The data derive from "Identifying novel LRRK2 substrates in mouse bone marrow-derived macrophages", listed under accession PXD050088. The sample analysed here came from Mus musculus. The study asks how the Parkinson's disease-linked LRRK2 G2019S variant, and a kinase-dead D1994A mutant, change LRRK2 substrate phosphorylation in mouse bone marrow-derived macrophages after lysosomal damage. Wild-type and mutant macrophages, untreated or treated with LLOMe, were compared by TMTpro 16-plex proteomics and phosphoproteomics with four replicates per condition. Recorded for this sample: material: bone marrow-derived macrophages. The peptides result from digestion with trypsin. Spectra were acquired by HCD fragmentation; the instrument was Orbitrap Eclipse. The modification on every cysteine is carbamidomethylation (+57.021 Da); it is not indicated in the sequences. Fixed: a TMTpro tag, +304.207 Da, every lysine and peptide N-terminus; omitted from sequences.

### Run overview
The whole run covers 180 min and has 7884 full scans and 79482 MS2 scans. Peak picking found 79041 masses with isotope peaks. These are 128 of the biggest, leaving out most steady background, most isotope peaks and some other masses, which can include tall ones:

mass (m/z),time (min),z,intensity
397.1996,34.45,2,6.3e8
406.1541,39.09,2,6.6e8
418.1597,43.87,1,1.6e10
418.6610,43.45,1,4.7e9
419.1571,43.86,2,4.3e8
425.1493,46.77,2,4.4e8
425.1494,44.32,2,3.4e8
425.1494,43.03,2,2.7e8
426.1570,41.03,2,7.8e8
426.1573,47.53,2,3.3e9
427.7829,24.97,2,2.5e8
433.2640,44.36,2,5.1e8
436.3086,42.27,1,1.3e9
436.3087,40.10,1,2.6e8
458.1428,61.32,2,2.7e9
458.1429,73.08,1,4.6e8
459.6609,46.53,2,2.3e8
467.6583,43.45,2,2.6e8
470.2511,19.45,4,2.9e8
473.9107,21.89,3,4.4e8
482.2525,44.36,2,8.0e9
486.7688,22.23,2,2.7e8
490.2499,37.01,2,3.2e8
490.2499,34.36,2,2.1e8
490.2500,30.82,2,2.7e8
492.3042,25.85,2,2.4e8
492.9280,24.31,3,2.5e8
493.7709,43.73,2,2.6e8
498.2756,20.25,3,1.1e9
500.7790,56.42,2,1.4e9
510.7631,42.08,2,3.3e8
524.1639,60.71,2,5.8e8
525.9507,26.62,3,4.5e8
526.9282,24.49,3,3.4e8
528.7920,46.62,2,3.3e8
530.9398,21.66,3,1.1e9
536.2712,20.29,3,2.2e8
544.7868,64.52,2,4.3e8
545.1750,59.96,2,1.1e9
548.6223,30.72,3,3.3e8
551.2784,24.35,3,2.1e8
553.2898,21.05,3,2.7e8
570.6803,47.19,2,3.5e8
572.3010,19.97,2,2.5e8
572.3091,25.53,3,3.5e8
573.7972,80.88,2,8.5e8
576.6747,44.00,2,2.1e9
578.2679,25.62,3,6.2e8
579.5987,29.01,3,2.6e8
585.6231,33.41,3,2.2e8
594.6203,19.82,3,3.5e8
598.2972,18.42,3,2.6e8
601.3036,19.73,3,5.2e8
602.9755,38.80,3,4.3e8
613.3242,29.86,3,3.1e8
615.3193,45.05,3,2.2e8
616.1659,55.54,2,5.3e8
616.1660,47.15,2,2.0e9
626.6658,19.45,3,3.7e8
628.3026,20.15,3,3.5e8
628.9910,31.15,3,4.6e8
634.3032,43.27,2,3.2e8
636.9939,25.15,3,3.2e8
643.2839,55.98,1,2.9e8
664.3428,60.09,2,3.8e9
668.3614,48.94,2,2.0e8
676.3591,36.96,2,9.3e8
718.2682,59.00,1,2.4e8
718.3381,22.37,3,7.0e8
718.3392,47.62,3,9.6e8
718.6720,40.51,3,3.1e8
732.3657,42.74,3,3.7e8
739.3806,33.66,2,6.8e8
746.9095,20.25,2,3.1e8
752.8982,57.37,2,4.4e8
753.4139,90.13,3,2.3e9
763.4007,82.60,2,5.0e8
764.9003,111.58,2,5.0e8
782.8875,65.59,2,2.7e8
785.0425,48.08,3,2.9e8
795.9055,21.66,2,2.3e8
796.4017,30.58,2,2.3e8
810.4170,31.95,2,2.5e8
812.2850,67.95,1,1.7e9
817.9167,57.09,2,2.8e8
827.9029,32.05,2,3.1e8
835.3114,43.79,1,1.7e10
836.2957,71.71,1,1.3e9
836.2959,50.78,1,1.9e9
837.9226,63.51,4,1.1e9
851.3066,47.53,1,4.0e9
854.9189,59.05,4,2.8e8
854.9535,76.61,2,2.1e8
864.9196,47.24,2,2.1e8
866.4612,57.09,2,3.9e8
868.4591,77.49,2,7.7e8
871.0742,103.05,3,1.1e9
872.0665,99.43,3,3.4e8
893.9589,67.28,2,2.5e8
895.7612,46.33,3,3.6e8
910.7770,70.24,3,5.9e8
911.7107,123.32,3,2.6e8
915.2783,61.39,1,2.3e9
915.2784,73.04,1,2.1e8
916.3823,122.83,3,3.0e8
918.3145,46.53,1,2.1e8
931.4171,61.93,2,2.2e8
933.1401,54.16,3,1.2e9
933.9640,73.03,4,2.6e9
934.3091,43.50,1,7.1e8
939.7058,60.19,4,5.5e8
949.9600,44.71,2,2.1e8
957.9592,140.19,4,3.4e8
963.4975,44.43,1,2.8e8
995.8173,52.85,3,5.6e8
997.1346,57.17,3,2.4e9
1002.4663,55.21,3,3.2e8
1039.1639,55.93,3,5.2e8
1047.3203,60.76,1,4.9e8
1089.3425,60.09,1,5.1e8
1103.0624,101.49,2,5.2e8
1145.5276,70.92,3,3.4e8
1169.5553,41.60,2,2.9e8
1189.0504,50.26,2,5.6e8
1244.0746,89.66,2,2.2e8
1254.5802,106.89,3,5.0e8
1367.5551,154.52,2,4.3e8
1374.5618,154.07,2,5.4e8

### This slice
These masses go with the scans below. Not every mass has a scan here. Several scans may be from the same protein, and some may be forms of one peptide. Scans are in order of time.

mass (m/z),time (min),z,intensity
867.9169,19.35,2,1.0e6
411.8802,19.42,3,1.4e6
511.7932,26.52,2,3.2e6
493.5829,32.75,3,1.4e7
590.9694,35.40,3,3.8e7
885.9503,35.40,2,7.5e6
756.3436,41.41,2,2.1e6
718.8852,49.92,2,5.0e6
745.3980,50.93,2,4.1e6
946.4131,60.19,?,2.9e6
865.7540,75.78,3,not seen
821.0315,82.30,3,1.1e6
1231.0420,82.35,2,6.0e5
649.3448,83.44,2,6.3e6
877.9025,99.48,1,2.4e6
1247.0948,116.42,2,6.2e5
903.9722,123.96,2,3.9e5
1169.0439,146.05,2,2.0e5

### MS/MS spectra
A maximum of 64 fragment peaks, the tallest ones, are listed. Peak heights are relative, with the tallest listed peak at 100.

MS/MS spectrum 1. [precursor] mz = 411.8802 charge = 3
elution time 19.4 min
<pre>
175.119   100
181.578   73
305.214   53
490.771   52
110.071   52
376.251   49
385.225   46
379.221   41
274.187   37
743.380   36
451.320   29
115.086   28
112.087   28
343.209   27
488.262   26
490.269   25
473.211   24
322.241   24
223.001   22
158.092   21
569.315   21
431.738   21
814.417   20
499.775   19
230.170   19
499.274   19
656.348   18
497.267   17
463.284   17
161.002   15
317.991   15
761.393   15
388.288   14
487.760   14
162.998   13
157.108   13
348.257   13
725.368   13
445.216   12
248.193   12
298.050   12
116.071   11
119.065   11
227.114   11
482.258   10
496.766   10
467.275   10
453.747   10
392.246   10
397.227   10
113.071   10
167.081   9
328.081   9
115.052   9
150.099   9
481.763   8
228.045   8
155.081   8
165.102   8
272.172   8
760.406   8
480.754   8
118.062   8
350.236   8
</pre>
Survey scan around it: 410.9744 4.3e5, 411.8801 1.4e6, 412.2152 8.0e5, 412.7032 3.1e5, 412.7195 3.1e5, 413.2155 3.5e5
Assignment: ASSSRS[+79.9663]VR
Est. probability: 0.98
Source protein: Lamin-B1 (Lmnb1, P14733)
Peak identities: 175.119: y1; 305.214: tag ion; 376.251: b1; 379.221: precursor-H3PO4+++; 274.187: y2; 112.087: imm. R-NH3; 343.209: y3-H3PO4; 158.092: y1-NH3; 431.738: b6-H3PO4++; 463.284: b2; 157.108: y1-H2O; 348.257: a1; 397.227: b5++; 760.406: y7-H3PO4

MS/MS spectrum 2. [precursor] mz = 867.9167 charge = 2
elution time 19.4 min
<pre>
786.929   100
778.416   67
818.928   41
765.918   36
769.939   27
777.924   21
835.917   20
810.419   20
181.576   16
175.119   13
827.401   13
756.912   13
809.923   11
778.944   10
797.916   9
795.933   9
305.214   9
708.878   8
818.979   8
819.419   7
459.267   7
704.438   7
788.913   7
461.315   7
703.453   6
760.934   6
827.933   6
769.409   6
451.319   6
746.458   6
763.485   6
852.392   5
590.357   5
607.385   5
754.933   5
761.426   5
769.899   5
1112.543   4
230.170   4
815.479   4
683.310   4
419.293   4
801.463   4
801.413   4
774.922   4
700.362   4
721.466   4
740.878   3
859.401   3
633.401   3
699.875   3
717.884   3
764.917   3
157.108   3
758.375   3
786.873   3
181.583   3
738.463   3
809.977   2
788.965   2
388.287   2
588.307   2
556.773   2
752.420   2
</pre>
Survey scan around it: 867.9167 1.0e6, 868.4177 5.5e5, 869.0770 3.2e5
Assignment: RERS[+79.9663]M[+15.9949]SENAVR
Est. probability: 0.55
Also possible: RERSM[+15.9949]S[+79.9663]ENAVR [0.35]
Source protein: Isoform 2 of Mitochondrial fission factor (Mff, Q6PCP5-2) (or a close relative)
Peak identities (best match): 818.928: precursor-H3PO4++; 835.917: precursor-CH4SO++; 175.119: y1; 305.214: tag ion; 459.267: y4; 461.315: b1; 746.458: b3; 590.357: b2; 815.479: b4-H3PO4; 859.401: precursor-NH3++; 157.108: y1-H2O; 758.375: y7-CH4SO; 588.307: y5

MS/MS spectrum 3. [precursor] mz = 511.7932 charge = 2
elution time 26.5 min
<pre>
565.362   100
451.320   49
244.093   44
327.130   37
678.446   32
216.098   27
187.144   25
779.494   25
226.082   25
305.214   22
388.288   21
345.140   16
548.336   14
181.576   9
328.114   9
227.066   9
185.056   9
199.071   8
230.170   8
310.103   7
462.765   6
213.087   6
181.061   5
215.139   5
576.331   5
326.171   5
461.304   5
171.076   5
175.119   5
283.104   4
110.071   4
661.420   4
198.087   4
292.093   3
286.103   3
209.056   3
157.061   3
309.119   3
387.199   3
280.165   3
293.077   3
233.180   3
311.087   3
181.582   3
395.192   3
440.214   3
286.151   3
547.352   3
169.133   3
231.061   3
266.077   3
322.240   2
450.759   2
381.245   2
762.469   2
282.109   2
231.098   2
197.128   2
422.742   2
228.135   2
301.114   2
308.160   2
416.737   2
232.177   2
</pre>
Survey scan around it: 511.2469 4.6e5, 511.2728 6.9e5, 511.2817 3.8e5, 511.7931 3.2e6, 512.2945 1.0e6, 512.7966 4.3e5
Assignment: not identified

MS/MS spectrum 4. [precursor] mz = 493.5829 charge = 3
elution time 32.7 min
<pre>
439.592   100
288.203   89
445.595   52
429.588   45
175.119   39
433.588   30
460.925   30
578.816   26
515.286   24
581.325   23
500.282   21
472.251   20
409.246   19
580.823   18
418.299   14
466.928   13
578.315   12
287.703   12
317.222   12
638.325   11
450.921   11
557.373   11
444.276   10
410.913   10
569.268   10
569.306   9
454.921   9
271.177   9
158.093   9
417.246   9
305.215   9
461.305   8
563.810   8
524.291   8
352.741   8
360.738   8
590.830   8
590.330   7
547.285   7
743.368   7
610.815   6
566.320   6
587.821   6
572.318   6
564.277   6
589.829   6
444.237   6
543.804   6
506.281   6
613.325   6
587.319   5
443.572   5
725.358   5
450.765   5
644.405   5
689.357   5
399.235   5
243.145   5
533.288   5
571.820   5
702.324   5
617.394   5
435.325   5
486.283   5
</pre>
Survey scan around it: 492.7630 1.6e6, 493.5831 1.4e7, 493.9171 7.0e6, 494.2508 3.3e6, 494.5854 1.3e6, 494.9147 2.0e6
Assignment: LRSSS[+79.9663]M[+15.9949]EIR
Est. probability: 0.65
Also possible: LRSS[+79.9663]SM[+15.9949]EIR [0.30]; LRS[+79.9663]SSM[+15.9949]EIR [0.05]
Source protein: Guanine nucleotide exchange factor for Rab-3A (Rab3il1, Q8VDV3)
Peak identities (best match): 288.203: y2; 175.119: y1; 460.925: precursor-H3PO4+++; 500.282: y4-CH4SO; 472.251: precursor-CH4SO+++; 409.246: b5-H3PO4++; 418.299: b1; 287.703: b2++; 557.373: b2-NH3; 271.177: y2-NH3; 158.093: y1-NH3; 417.246: y3; 305.215: tag ion; 547.285: b7-H3PO4++; 564.277: y4; 644.405: b3-NH3; 399.235: y3-H2O

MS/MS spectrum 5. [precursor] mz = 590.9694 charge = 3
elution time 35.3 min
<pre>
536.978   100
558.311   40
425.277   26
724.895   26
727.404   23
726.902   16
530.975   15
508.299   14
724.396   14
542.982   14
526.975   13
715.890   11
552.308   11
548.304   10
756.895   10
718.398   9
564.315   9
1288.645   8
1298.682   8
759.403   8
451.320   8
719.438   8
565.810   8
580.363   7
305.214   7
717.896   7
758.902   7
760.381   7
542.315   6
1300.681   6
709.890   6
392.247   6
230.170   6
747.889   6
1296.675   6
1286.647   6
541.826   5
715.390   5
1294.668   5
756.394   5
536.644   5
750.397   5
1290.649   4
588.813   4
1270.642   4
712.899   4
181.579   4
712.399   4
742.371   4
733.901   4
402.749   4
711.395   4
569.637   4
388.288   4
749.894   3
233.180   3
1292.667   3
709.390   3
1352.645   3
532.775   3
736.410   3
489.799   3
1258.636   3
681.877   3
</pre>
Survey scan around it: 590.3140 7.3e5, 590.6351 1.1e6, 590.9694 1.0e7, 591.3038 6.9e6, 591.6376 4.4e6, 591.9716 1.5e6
Assignment: SSS[+79.9663]M[+15.9949]EIREK
Est. probability: 0.55
Also possible: SS[+79.9663]SM[+15.9949]EIREK [0.45]
Source protein: Guanine nucleotide exchange factor for Rab-3A (Rab3il1, Q8VDV3)
Peak identities (best match): 558.311: precursor-H3PO4+++; 425.277: y4++; 548.304: b3-H3PO4; 451.320: y1; 719.438: y3-NH3; 580.363: y2; 305.214: tag ion; 392.247: b1; 569.637: precursor-CH4SO+++; 489.799: y5++

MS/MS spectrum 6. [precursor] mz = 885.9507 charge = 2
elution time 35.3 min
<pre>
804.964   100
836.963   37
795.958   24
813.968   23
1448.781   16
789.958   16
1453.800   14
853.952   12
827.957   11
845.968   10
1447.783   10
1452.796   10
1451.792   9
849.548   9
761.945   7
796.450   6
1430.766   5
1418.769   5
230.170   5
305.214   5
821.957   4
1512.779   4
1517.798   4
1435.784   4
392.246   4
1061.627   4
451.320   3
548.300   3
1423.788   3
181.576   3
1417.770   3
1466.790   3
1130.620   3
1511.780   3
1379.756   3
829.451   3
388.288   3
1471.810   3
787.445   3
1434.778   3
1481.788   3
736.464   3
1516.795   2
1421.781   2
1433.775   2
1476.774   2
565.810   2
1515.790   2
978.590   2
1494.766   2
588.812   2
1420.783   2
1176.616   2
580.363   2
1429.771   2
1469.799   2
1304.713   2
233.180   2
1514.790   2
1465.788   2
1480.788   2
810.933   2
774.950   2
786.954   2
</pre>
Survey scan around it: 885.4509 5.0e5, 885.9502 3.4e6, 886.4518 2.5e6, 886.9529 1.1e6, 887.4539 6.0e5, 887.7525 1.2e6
Assignment: SS[+79.9663]SM[+15.9949]EIREK
Est. probability: 0.55
Also possible: SSS[+79.9663]M[+15.9949]EIREK [0.30]
Source protein: Guanine nucleotide exchange factor for Rab-3A (Rab3il1, Q8VDV3)
Peak identities (best match): 836.963: precursor-H3PO4++; 853.952: precursor-CH4SO++; 849.548: y4; 305.214: tag ion; 392.246: b1; 1061.627: y6-CH4SO; 451.320: y1; 548.300: b3-H3PO4; 736.464: y3; 978.590: y5; 580.363: y2

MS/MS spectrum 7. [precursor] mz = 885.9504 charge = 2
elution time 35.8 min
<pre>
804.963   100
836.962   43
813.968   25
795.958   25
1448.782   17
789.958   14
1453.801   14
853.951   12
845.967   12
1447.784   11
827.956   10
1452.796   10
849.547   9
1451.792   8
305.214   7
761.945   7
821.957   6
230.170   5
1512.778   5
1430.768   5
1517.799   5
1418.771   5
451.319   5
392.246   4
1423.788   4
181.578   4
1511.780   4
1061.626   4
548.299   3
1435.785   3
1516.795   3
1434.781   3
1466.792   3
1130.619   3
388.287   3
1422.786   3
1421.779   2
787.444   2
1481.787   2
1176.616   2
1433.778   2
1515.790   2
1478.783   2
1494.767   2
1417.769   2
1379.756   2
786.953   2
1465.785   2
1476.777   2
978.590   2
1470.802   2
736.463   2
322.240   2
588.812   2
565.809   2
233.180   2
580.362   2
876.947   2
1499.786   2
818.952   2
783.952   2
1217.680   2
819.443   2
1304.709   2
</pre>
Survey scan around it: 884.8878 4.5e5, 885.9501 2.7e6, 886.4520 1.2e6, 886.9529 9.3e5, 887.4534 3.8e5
Assignment: SS[+79.9663]SM[+15.9949]EIREK
Est. probability: 0.60
Also possible: SSS[+79.9663]M[+15.9949]EIREK [0.35]
Source protein: Guanine nucleotide exchange factor for Rab-3A (Rab3il1, Q8VDV3)
Peak identities (best match): 836.962: precursor-H3PO4++; 853.951: precursor-CH4SO++; 849.547: y4; 305.214: tag ion; 451.319: y1; 392.246: b1; 1061.626: y6-CH4SO; 548.299: b3-H3PO4; 978.590: y5; 736.463: y3; 580.362: y2; 876.947: precursor-H2O++

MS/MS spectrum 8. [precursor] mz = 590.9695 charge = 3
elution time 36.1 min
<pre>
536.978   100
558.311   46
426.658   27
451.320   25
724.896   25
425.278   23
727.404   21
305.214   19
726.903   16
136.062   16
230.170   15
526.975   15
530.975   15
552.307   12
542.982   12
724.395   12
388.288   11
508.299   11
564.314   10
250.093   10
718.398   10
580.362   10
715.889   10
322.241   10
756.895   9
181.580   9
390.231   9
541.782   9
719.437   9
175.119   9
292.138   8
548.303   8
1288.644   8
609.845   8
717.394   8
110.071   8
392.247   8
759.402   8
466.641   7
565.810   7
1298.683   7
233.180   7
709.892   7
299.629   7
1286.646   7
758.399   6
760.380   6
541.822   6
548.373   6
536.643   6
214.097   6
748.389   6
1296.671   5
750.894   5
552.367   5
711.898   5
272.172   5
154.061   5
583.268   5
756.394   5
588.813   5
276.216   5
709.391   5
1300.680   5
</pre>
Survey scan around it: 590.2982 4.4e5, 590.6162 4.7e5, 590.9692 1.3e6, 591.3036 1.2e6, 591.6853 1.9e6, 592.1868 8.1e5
Assignment: SS[+79.9663]SM[+15.9949]EIREK
Est. probability: 0.50
Also possible: SSS[+79.9663]M[+15.9949]EIREK [0.45]
Source protein: Guanine nucleotide exchange factor for Rab-3A (Rab3il1, Q8VDV3)
Peak identities (best match): 558.311: precursor-H3PO4+++; 451.320: y1; 425.278: y4++; 305.214: tag ion; 580.362: y2; 719.437: y3-NH3; 548.303: b3-H3PO4; 392.247: b1

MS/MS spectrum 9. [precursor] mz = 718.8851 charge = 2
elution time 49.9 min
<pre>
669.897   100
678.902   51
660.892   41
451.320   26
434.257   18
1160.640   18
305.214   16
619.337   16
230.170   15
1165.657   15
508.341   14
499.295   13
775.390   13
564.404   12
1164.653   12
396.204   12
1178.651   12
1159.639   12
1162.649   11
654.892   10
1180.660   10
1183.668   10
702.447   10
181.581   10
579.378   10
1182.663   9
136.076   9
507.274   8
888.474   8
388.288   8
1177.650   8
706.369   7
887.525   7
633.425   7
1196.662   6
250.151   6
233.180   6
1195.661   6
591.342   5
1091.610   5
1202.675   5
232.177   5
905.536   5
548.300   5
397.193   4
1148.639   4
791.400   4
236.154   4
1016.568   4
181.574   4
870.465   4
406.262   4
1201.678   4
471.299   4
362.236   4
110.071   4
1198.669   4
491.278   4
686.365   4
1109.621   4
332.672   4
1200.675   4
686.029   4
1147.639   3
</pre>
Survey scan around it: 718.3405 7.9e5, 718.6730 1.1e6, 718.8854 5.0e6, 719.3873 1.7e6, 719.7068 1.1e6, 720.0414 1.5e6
Assignment: EGGASS[+79.9663]LK
Est. probability: 0.99
Source protein: Interferon regulatory factor 3 (Irf3, P70671)
Peak identities: 669.897: precursor-H3PO4++; 451.320: y1; 434.257: b1; 305.214: tag ion; 619.337: b4; 775.390: b6-H3PO4; 564.404: y2; 888.474: b7-H3PO4; 706.369: b5; 633.425: y3-H3PO4; 591.342: a4; 905.536: y7-H3PO4; 548.300: b3; 406.262: a1; 491.278: b2

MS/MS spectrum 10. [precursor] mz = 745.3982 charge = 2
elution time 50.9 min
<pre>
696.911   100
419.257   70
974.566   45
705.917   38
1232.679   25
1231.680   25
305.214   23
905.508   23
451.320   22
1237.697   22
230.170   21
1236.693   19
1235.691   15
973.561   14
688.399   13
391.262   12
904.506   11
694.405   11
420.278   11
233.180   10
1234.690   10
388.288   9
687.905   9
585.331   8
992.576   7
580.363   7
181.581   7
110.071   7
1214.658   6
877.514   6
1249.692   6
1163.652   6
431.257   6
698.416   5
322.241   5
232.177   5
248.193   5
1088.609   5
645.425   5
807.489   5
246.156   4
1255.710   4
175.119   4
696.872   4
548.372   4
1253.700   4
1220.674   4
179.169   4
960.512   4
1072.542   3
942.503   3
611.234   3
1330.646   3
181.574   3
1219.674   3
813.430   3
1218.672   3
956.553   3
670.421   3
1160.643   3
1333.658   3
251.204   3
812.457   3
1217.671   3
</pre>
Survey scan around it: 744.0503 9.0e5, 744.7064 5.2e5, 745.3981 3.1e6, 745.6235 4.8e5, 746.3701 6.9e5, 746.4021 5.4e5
Assignment: NPS[+79.9663]INEK
Est. probability: 0.85
Source protein: Interactor protein for cytohesin exchange factors 1 (Ipcef1, Q5DU31)
Peak identities: 419.257: b1; 305.214: tag ion; 451.320: y1; 973.561: y6-H3PO4; 391.262: a1; 694.405: y3; 585.331: b3-H3PO4; 580.363: y2; 698.416: b4-H3PO4; 807.489: y4; 812.457: b5-H3PO4

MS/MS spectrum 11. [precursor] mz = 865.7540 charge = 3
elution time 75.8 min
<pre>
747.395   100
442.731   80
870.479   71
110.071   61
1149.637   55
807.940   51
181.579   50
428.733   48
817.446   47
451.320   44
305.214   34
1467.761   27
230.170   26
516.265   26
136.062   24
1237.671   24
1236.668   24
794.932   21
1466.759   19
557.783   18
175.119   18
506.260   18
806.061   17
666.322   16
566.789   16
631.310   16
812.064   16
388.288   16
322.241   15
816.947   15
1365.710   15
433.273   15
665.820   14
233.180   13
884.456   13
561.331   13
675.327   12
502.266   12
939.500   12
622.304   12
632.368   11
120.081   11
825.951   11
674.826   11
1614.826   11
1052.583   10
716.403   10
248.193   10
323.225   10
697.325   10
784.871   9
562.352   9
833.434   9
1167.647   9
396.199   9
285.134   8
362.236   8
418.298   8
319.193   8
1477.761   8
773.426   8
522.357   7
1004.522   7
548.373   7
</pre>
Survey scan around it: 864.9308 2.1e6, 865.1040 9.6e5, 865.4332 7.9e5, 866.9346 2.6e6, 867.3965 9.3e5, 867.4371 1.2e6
Assignment: GAQADHFTESPLS[+79.9663]PGSQVQVR
Est. probability: 0.95
Source protein: Alanyl-tRNA editing protein Aarsd1 (Aarsd1, Q3THG9)
Peak identities: 747.395: b5; 442.731: b6++; 870.479: y8; 110.071: imm. H; 1149.637: y11-H3PO4; 305.214: tag ion; 1467.761: y14-H3PO4 M+1; 516.265: b7++; 1237.671: y12-H3PO4 M+1; 1236.668: y12-H3PO4; 1466.759: y14-H3PO4; 557.783: b8-H2O++; 175.119: y1; 666.322: b10-H2O++ M+1; 566.789: b8++; 631.310: b9++; 1365.710: y13-H3PO4; 433.273: b2; 665.820: b10-H2O++; 884.456: b6; 561.331: b3; 675.327: b10++ M+1; 939.500: y9-H3PO4; 622.304: b9-H2O++; 632.368: b4; 120.081: imm. F; 674.826: b10++; 1052.583: y10-H3PO4; 716.403: y6; 285.134: internal HF; 362.236: b1; 773.426: y7

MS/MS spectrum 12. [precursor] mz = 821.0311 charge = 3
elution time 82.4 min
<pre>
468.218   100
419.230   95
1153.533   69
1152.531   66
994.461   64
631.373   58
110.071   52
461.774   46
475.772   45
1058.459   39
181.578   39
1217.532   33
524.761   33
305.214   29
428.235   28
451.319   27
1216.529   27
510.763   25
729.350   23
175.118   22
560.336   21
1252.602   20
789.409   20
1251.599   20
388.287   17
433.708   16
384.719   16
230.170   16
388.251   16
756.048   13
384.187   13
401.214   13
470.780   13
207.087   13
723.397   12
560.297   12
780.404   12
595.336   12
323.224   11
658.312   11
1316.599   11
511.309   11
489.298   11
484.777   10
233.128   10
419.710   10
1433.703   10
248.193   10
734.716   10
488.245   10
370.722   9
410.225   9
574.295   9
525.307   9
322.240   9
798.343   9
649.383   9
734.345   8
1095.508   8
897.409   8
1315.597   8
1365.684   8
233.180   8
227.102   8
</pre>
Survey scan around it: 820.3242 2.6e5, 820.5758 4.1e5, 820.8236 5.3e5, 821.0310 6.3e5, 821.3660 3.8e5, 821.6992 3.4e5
Assignment: T[+79.9663]TAAHS[+79.9663]LVGTPYYM[+15.9949]SPER
Est. probability: 0.90
Also possible: TT[+79.9663]AAHS[+79.9663]LVGTPYYM[+15.9949]SPER [0.10]
Source protein: Serine/threonine-protein kinase Nek6 (Nek6, Q9ES70) (or a close relative)
Peak identities (best match): 468.218: b6-H3PO4++; 1153.533: y10-CH4SO M+1; 1152.531: y10-CH4SO; 994.461: y8-CH4SO; 631.373: b4-H3PO4; 110.071: imm. H; 1058.459: y8; 1217.532: y10 M+1; 524.761: b7-H3PO4++; 305.214: tag ion; 1216.529: y10; 729.350: b4; 175.118: y1; 560.336: b3-H3PO4; 1252.602: y11-CH4SO M+1; 1251.599: y11-CH4SO; 433.708: b5++; 384.719: b5-H3PO4++; 384.187: y3-NH3; 401.214: y3; 658.312: b3; 1316.599: y11 M+1; 489.298: b2-H3PO4; 488.245: y4; 574.295: b8-H3PO4++; 798.343: y6; 734.345: y6-CH4SO; 1095.508: y9-CH4SO; 897.409: y7-CH4SO; 1315.597: y11

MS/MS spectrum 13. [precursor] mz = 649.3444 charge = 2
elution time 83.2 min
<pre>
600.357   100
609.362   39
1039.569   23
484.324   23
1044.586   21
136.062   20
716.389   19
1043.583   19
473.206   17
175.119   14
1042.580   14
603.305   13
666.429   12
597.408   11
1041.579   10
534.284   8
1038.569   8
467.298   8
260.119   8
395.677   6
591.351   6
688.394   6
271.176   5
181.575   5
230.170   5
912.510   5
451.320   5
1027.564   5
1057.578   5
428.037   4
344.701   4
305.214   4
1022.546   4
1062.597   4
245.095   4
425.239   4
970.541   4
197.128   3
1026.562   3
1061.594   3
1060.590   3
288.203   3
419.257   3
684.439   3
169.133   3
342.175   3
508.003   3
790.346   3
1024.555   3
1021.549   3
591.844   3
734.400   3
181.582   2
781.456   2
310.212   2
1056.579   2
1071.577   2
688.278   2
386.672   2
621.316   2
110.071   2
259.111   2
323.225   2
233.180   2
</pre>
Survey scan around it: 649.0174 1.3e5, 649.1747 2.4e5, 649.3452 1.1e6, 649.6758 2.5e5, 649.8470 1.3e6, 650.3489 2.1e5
Assignment: NDS[+79.9663]IPVLR
Est. probability: 0.99
Source protein: Isoform 2 of Mitochondrial fission factor (Mff, Q6PCP5-2)
Peak identities: 600.357: precursor-H3PO4++; 484.324: y4; 716.389: b4-H3PO4; 175.119: y1; 603.305: b3-H3PO4; 666.429: y6-H3PO4; 597.408: y5; 534.284: b2; 467.298: y4-NH3; 271.176: y2-NH3; 912.510: b6-H3PO4; 305.214: tag ion; 197.128: internal PV; 288.203: y2; 419.257: b1; 169.133: internal PV-CO; 781.456: y7-H3PO4; 310.212: internal IPV

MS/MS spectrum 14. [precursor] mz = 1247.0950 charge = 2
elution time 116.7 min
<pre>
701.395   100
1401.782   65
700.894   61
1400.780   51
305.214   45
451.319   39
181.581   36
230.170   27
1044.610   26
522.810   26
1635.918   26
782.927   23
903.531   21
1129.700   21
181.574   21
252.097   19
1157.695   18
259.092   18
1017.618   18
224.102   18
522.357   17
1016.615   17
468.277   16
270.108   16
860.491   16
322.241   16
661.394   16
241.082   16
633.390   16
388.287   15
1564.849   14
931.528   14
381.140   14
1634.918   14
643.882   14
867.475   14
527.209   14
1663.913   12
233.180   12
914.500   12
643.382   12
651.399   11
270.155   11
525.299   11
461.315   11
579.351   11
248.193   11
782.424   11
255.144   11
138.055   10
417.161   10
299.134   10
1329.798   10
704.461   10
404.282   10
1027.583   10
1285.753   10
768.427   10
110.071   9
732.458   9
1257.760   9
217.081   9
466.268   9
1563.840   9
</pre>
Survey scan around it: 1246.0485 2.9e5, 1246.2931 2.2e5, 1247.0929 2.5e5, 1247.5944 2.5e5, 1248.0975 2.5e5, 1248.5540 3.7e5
Assignment: RAEAQALLQDYVS[+79.9663]TQSAEE
Est. probability: 0.45
Also possible: RAEAQALLQDYVSTQS[+79.9663]AEE [0.40]; RAEAQALLQDYVST[+79.9663]QSAEE [0.15]
Source protein: Alanyl-tRNA editing protein Aarsd1 (Aarsd1, Q3THG9)
Peak identities (best match): 701.395: b10++ M+1; 1401.782: b10 M+1; 700.894: b10++; 1400.780: b10; 305.214: tag ion; 1044.610: b7; 903.531: a6; 1129.700: a8; 1157.695: b8; 259.092: y2-H2O; 1017.618: a7 M+1; 1016.615: a7; 860.491: b5; 661.394: b3; 1564.849: b11 M+1; 931.528: b6; 643.882: b9++ M+1; 914.500: b6-NH3; 643.382: b9++; 461.315: b1; 782.424: b11++; 417.161: y4-H2O; 1027.583: b7-NH3; 1285.753: b9; 1257.760: a9; 1563.840: b11

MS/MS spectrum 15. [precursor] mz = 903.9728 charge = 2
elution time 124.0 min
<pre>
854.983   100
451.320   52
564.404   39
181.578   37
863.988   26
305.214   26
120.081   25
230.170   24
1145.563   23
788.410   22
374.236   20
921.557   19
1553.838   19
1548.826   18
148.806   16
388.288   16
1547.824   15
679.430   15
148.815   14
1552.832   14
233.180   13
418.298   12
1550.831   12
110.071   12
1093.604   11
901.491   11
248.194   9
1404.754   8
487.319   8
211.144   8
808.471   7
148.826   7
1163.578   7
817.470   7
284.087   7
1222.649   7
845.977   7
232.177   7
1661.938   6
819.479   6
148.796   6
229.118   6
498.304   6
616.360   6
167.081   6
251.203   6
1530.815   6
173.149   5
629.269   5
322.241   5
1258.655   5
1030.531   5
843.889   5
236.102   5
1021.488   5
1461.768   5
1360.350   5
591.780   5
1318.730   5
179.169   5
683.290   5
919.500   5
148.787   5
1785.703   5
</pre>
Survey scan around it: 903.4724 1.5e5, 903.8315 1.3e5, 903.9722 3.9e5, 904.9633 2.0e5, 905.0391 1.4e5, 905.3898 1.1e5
Assignment: S[+79.9663]LEGDLEDLK
Est. probability: 0.99
Source protein: Lamin-B1 (Lmnb1, P14733)
Peak identities: 854.983: precursor-H3PO4++; 451.320: y1; 564.404: y2; 305.214: tag ion; 1145.563: b8-H3PO4; 788.410: b5-H3PO4; 921.557: y5; 679.430: y3; 1093.604: y7; 901.491: b6-H3PO4; 487.319: b2-H3PO4; 808.471: y4; 1222.649: y8; 616.360: b3-H3PO4; 1258.655: b9-H3PO4; 1030.531: b7-H3PO4

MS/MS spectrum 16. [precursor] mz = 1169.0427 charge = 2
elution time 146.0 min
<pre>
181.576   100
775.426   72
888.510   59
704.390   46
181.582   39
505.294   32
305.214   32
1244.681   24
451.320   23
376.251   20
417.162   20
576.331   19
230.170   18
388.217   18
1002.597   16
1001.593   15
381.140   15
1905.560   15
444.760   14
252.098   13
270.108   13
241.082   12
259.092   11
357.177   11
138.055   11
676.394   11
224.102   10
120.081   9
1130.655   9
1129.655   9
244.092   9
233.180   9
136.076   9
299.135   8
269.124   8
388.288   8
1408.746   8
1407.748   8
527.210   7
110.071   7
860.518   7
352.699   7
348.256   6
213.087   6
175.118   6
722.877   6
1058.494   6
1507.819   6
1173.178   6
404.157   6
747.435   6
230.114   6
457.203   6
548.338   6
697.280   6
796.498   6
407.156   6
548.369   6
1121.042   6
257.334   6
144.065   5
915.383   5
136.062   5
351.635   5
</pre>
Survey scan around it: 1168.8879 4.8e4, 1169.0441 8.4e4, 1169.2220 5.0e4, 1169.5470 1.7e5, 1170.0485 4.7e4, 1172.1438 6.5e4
Assignment: AEAQALLQDYVSTQS[+79.9663]AEE
Est. probability: 0.55
Also possible: AEAQALLQDYVS[+79.9663]TQSAEE [0.30]; AEAQALLQDYVST[+79.9663]QSAEE [0.10]
Source protein: Alanyl-tRNA editing protein Aarsd1 (Aarsd1, Q3THG9)
Peak identities (best match): 775.426: b5; 888.510: b6; 704.390: b4; 505.294: b2; 305.214: tag ion; 1244.681: b9; 376.251: b1; 417.162: y4-H3PO4; 576.331: b3; 1002.597: b7 M+1; 1001.593: b7; 259.092: y2-H2O; 357.177: internal LQD; 676.394: a4; 1130.655: b8 M+1; 1129.655: b8; 136.076: imm. Y; 1408.746: b10 M+1; 1407.748: b10; 860.518: a6; 348.256: a1; 747.435: a5; 548.338: a3; 407.156: internal QDY

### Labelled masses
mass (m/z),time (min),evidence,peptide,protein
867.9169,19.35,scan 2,RERS[+79.9663]M[+15.9949]SENAVR (site uncertain),Mff (or a close relative)
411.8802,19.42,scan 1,ASSSRS[+79.9663]VR,Lmnb1
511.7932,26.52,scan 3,no label,-
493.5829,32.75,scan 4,LRSSS[+79.9663]M[+15.9949]EIR (site uncertain),Rab3il1
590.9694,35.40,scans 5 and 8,SSS[+79.9663]M[+15.9949]EIREK (site uncertain),Rab3il1
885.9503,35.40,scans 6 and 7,SS[+79.9663]SM[+15.9949]EIREK (site uncertain),Rab3il1
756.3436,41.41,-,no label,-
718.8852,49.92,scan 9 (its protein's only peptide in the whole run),EGGASS[+79.9663]LK,Irf3 (rests on one peptide)
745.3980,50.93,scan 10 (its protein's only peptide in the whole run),NPS[+79.9663]INEK,Ipcef1 (rests on one peptide)
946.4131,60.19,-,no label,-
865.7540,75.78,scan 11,GAQADHFTESPLS[+79.9663]PGSQVQVR,Aarsd1
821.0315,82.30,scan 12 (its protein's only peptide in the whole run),T[+79.9663]TAAHS[+79.9663]LVGTPYYM[+15.9949]SPER (site uncertain),Nek6 (or a close relative) (rests on one peptide)
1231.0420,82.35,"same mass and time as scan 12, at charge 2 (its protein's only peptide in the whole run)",T[+79.9663]TAAHS[+79.9663]LVGTPYYM[+15.9949]SPER (site uncertain),Nek6 (or a close relative) (rests on one peptide)
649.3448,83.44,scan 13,NDS[+79.9663]IPVLR,Mff
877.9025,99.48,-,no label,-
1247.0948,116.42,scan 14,RAEAQALLQDYVS[+79.9663]TQSAEE (site uncertain),Aarsd1
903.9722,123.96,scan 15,S[+79.9663]LEGDLEDLK,Lmnb1
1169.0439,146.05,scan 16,AEAQALLQDYVSTQS[+79.9663]AEE (site uncertain),Aarsd1

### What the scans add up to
- Scans 1 and 15: 2 peptides of Lamin-B1 (Lmnb1, P14733). These scans cover residues 159-168 and 404-411 of its 588 residues.
- Scans 2 and 13: 2 peptides of Isoform 2 of Mitochondrial fission factor (Mff, Q6PCP5-2). These scans cover residues 127-137 and 145-152 of its 239 residues. 1 of the peptides could also come from a close relative.
- Scans 4, 5, 6, 7 and 8: 2 peptides of Guanine nucleotide exchange factor for Rab-3A (Rab3il1, Q8VDV3). These scans cover residues 65-75 of its 383 residues.
- Scans 11, 14 and 16: 3 peptides of Alanyl-tRNA editing protein Aarsd1 (Aarsd1, Q3THG9). These scans cover residues 76-96 and 394-412 of its 412 residues.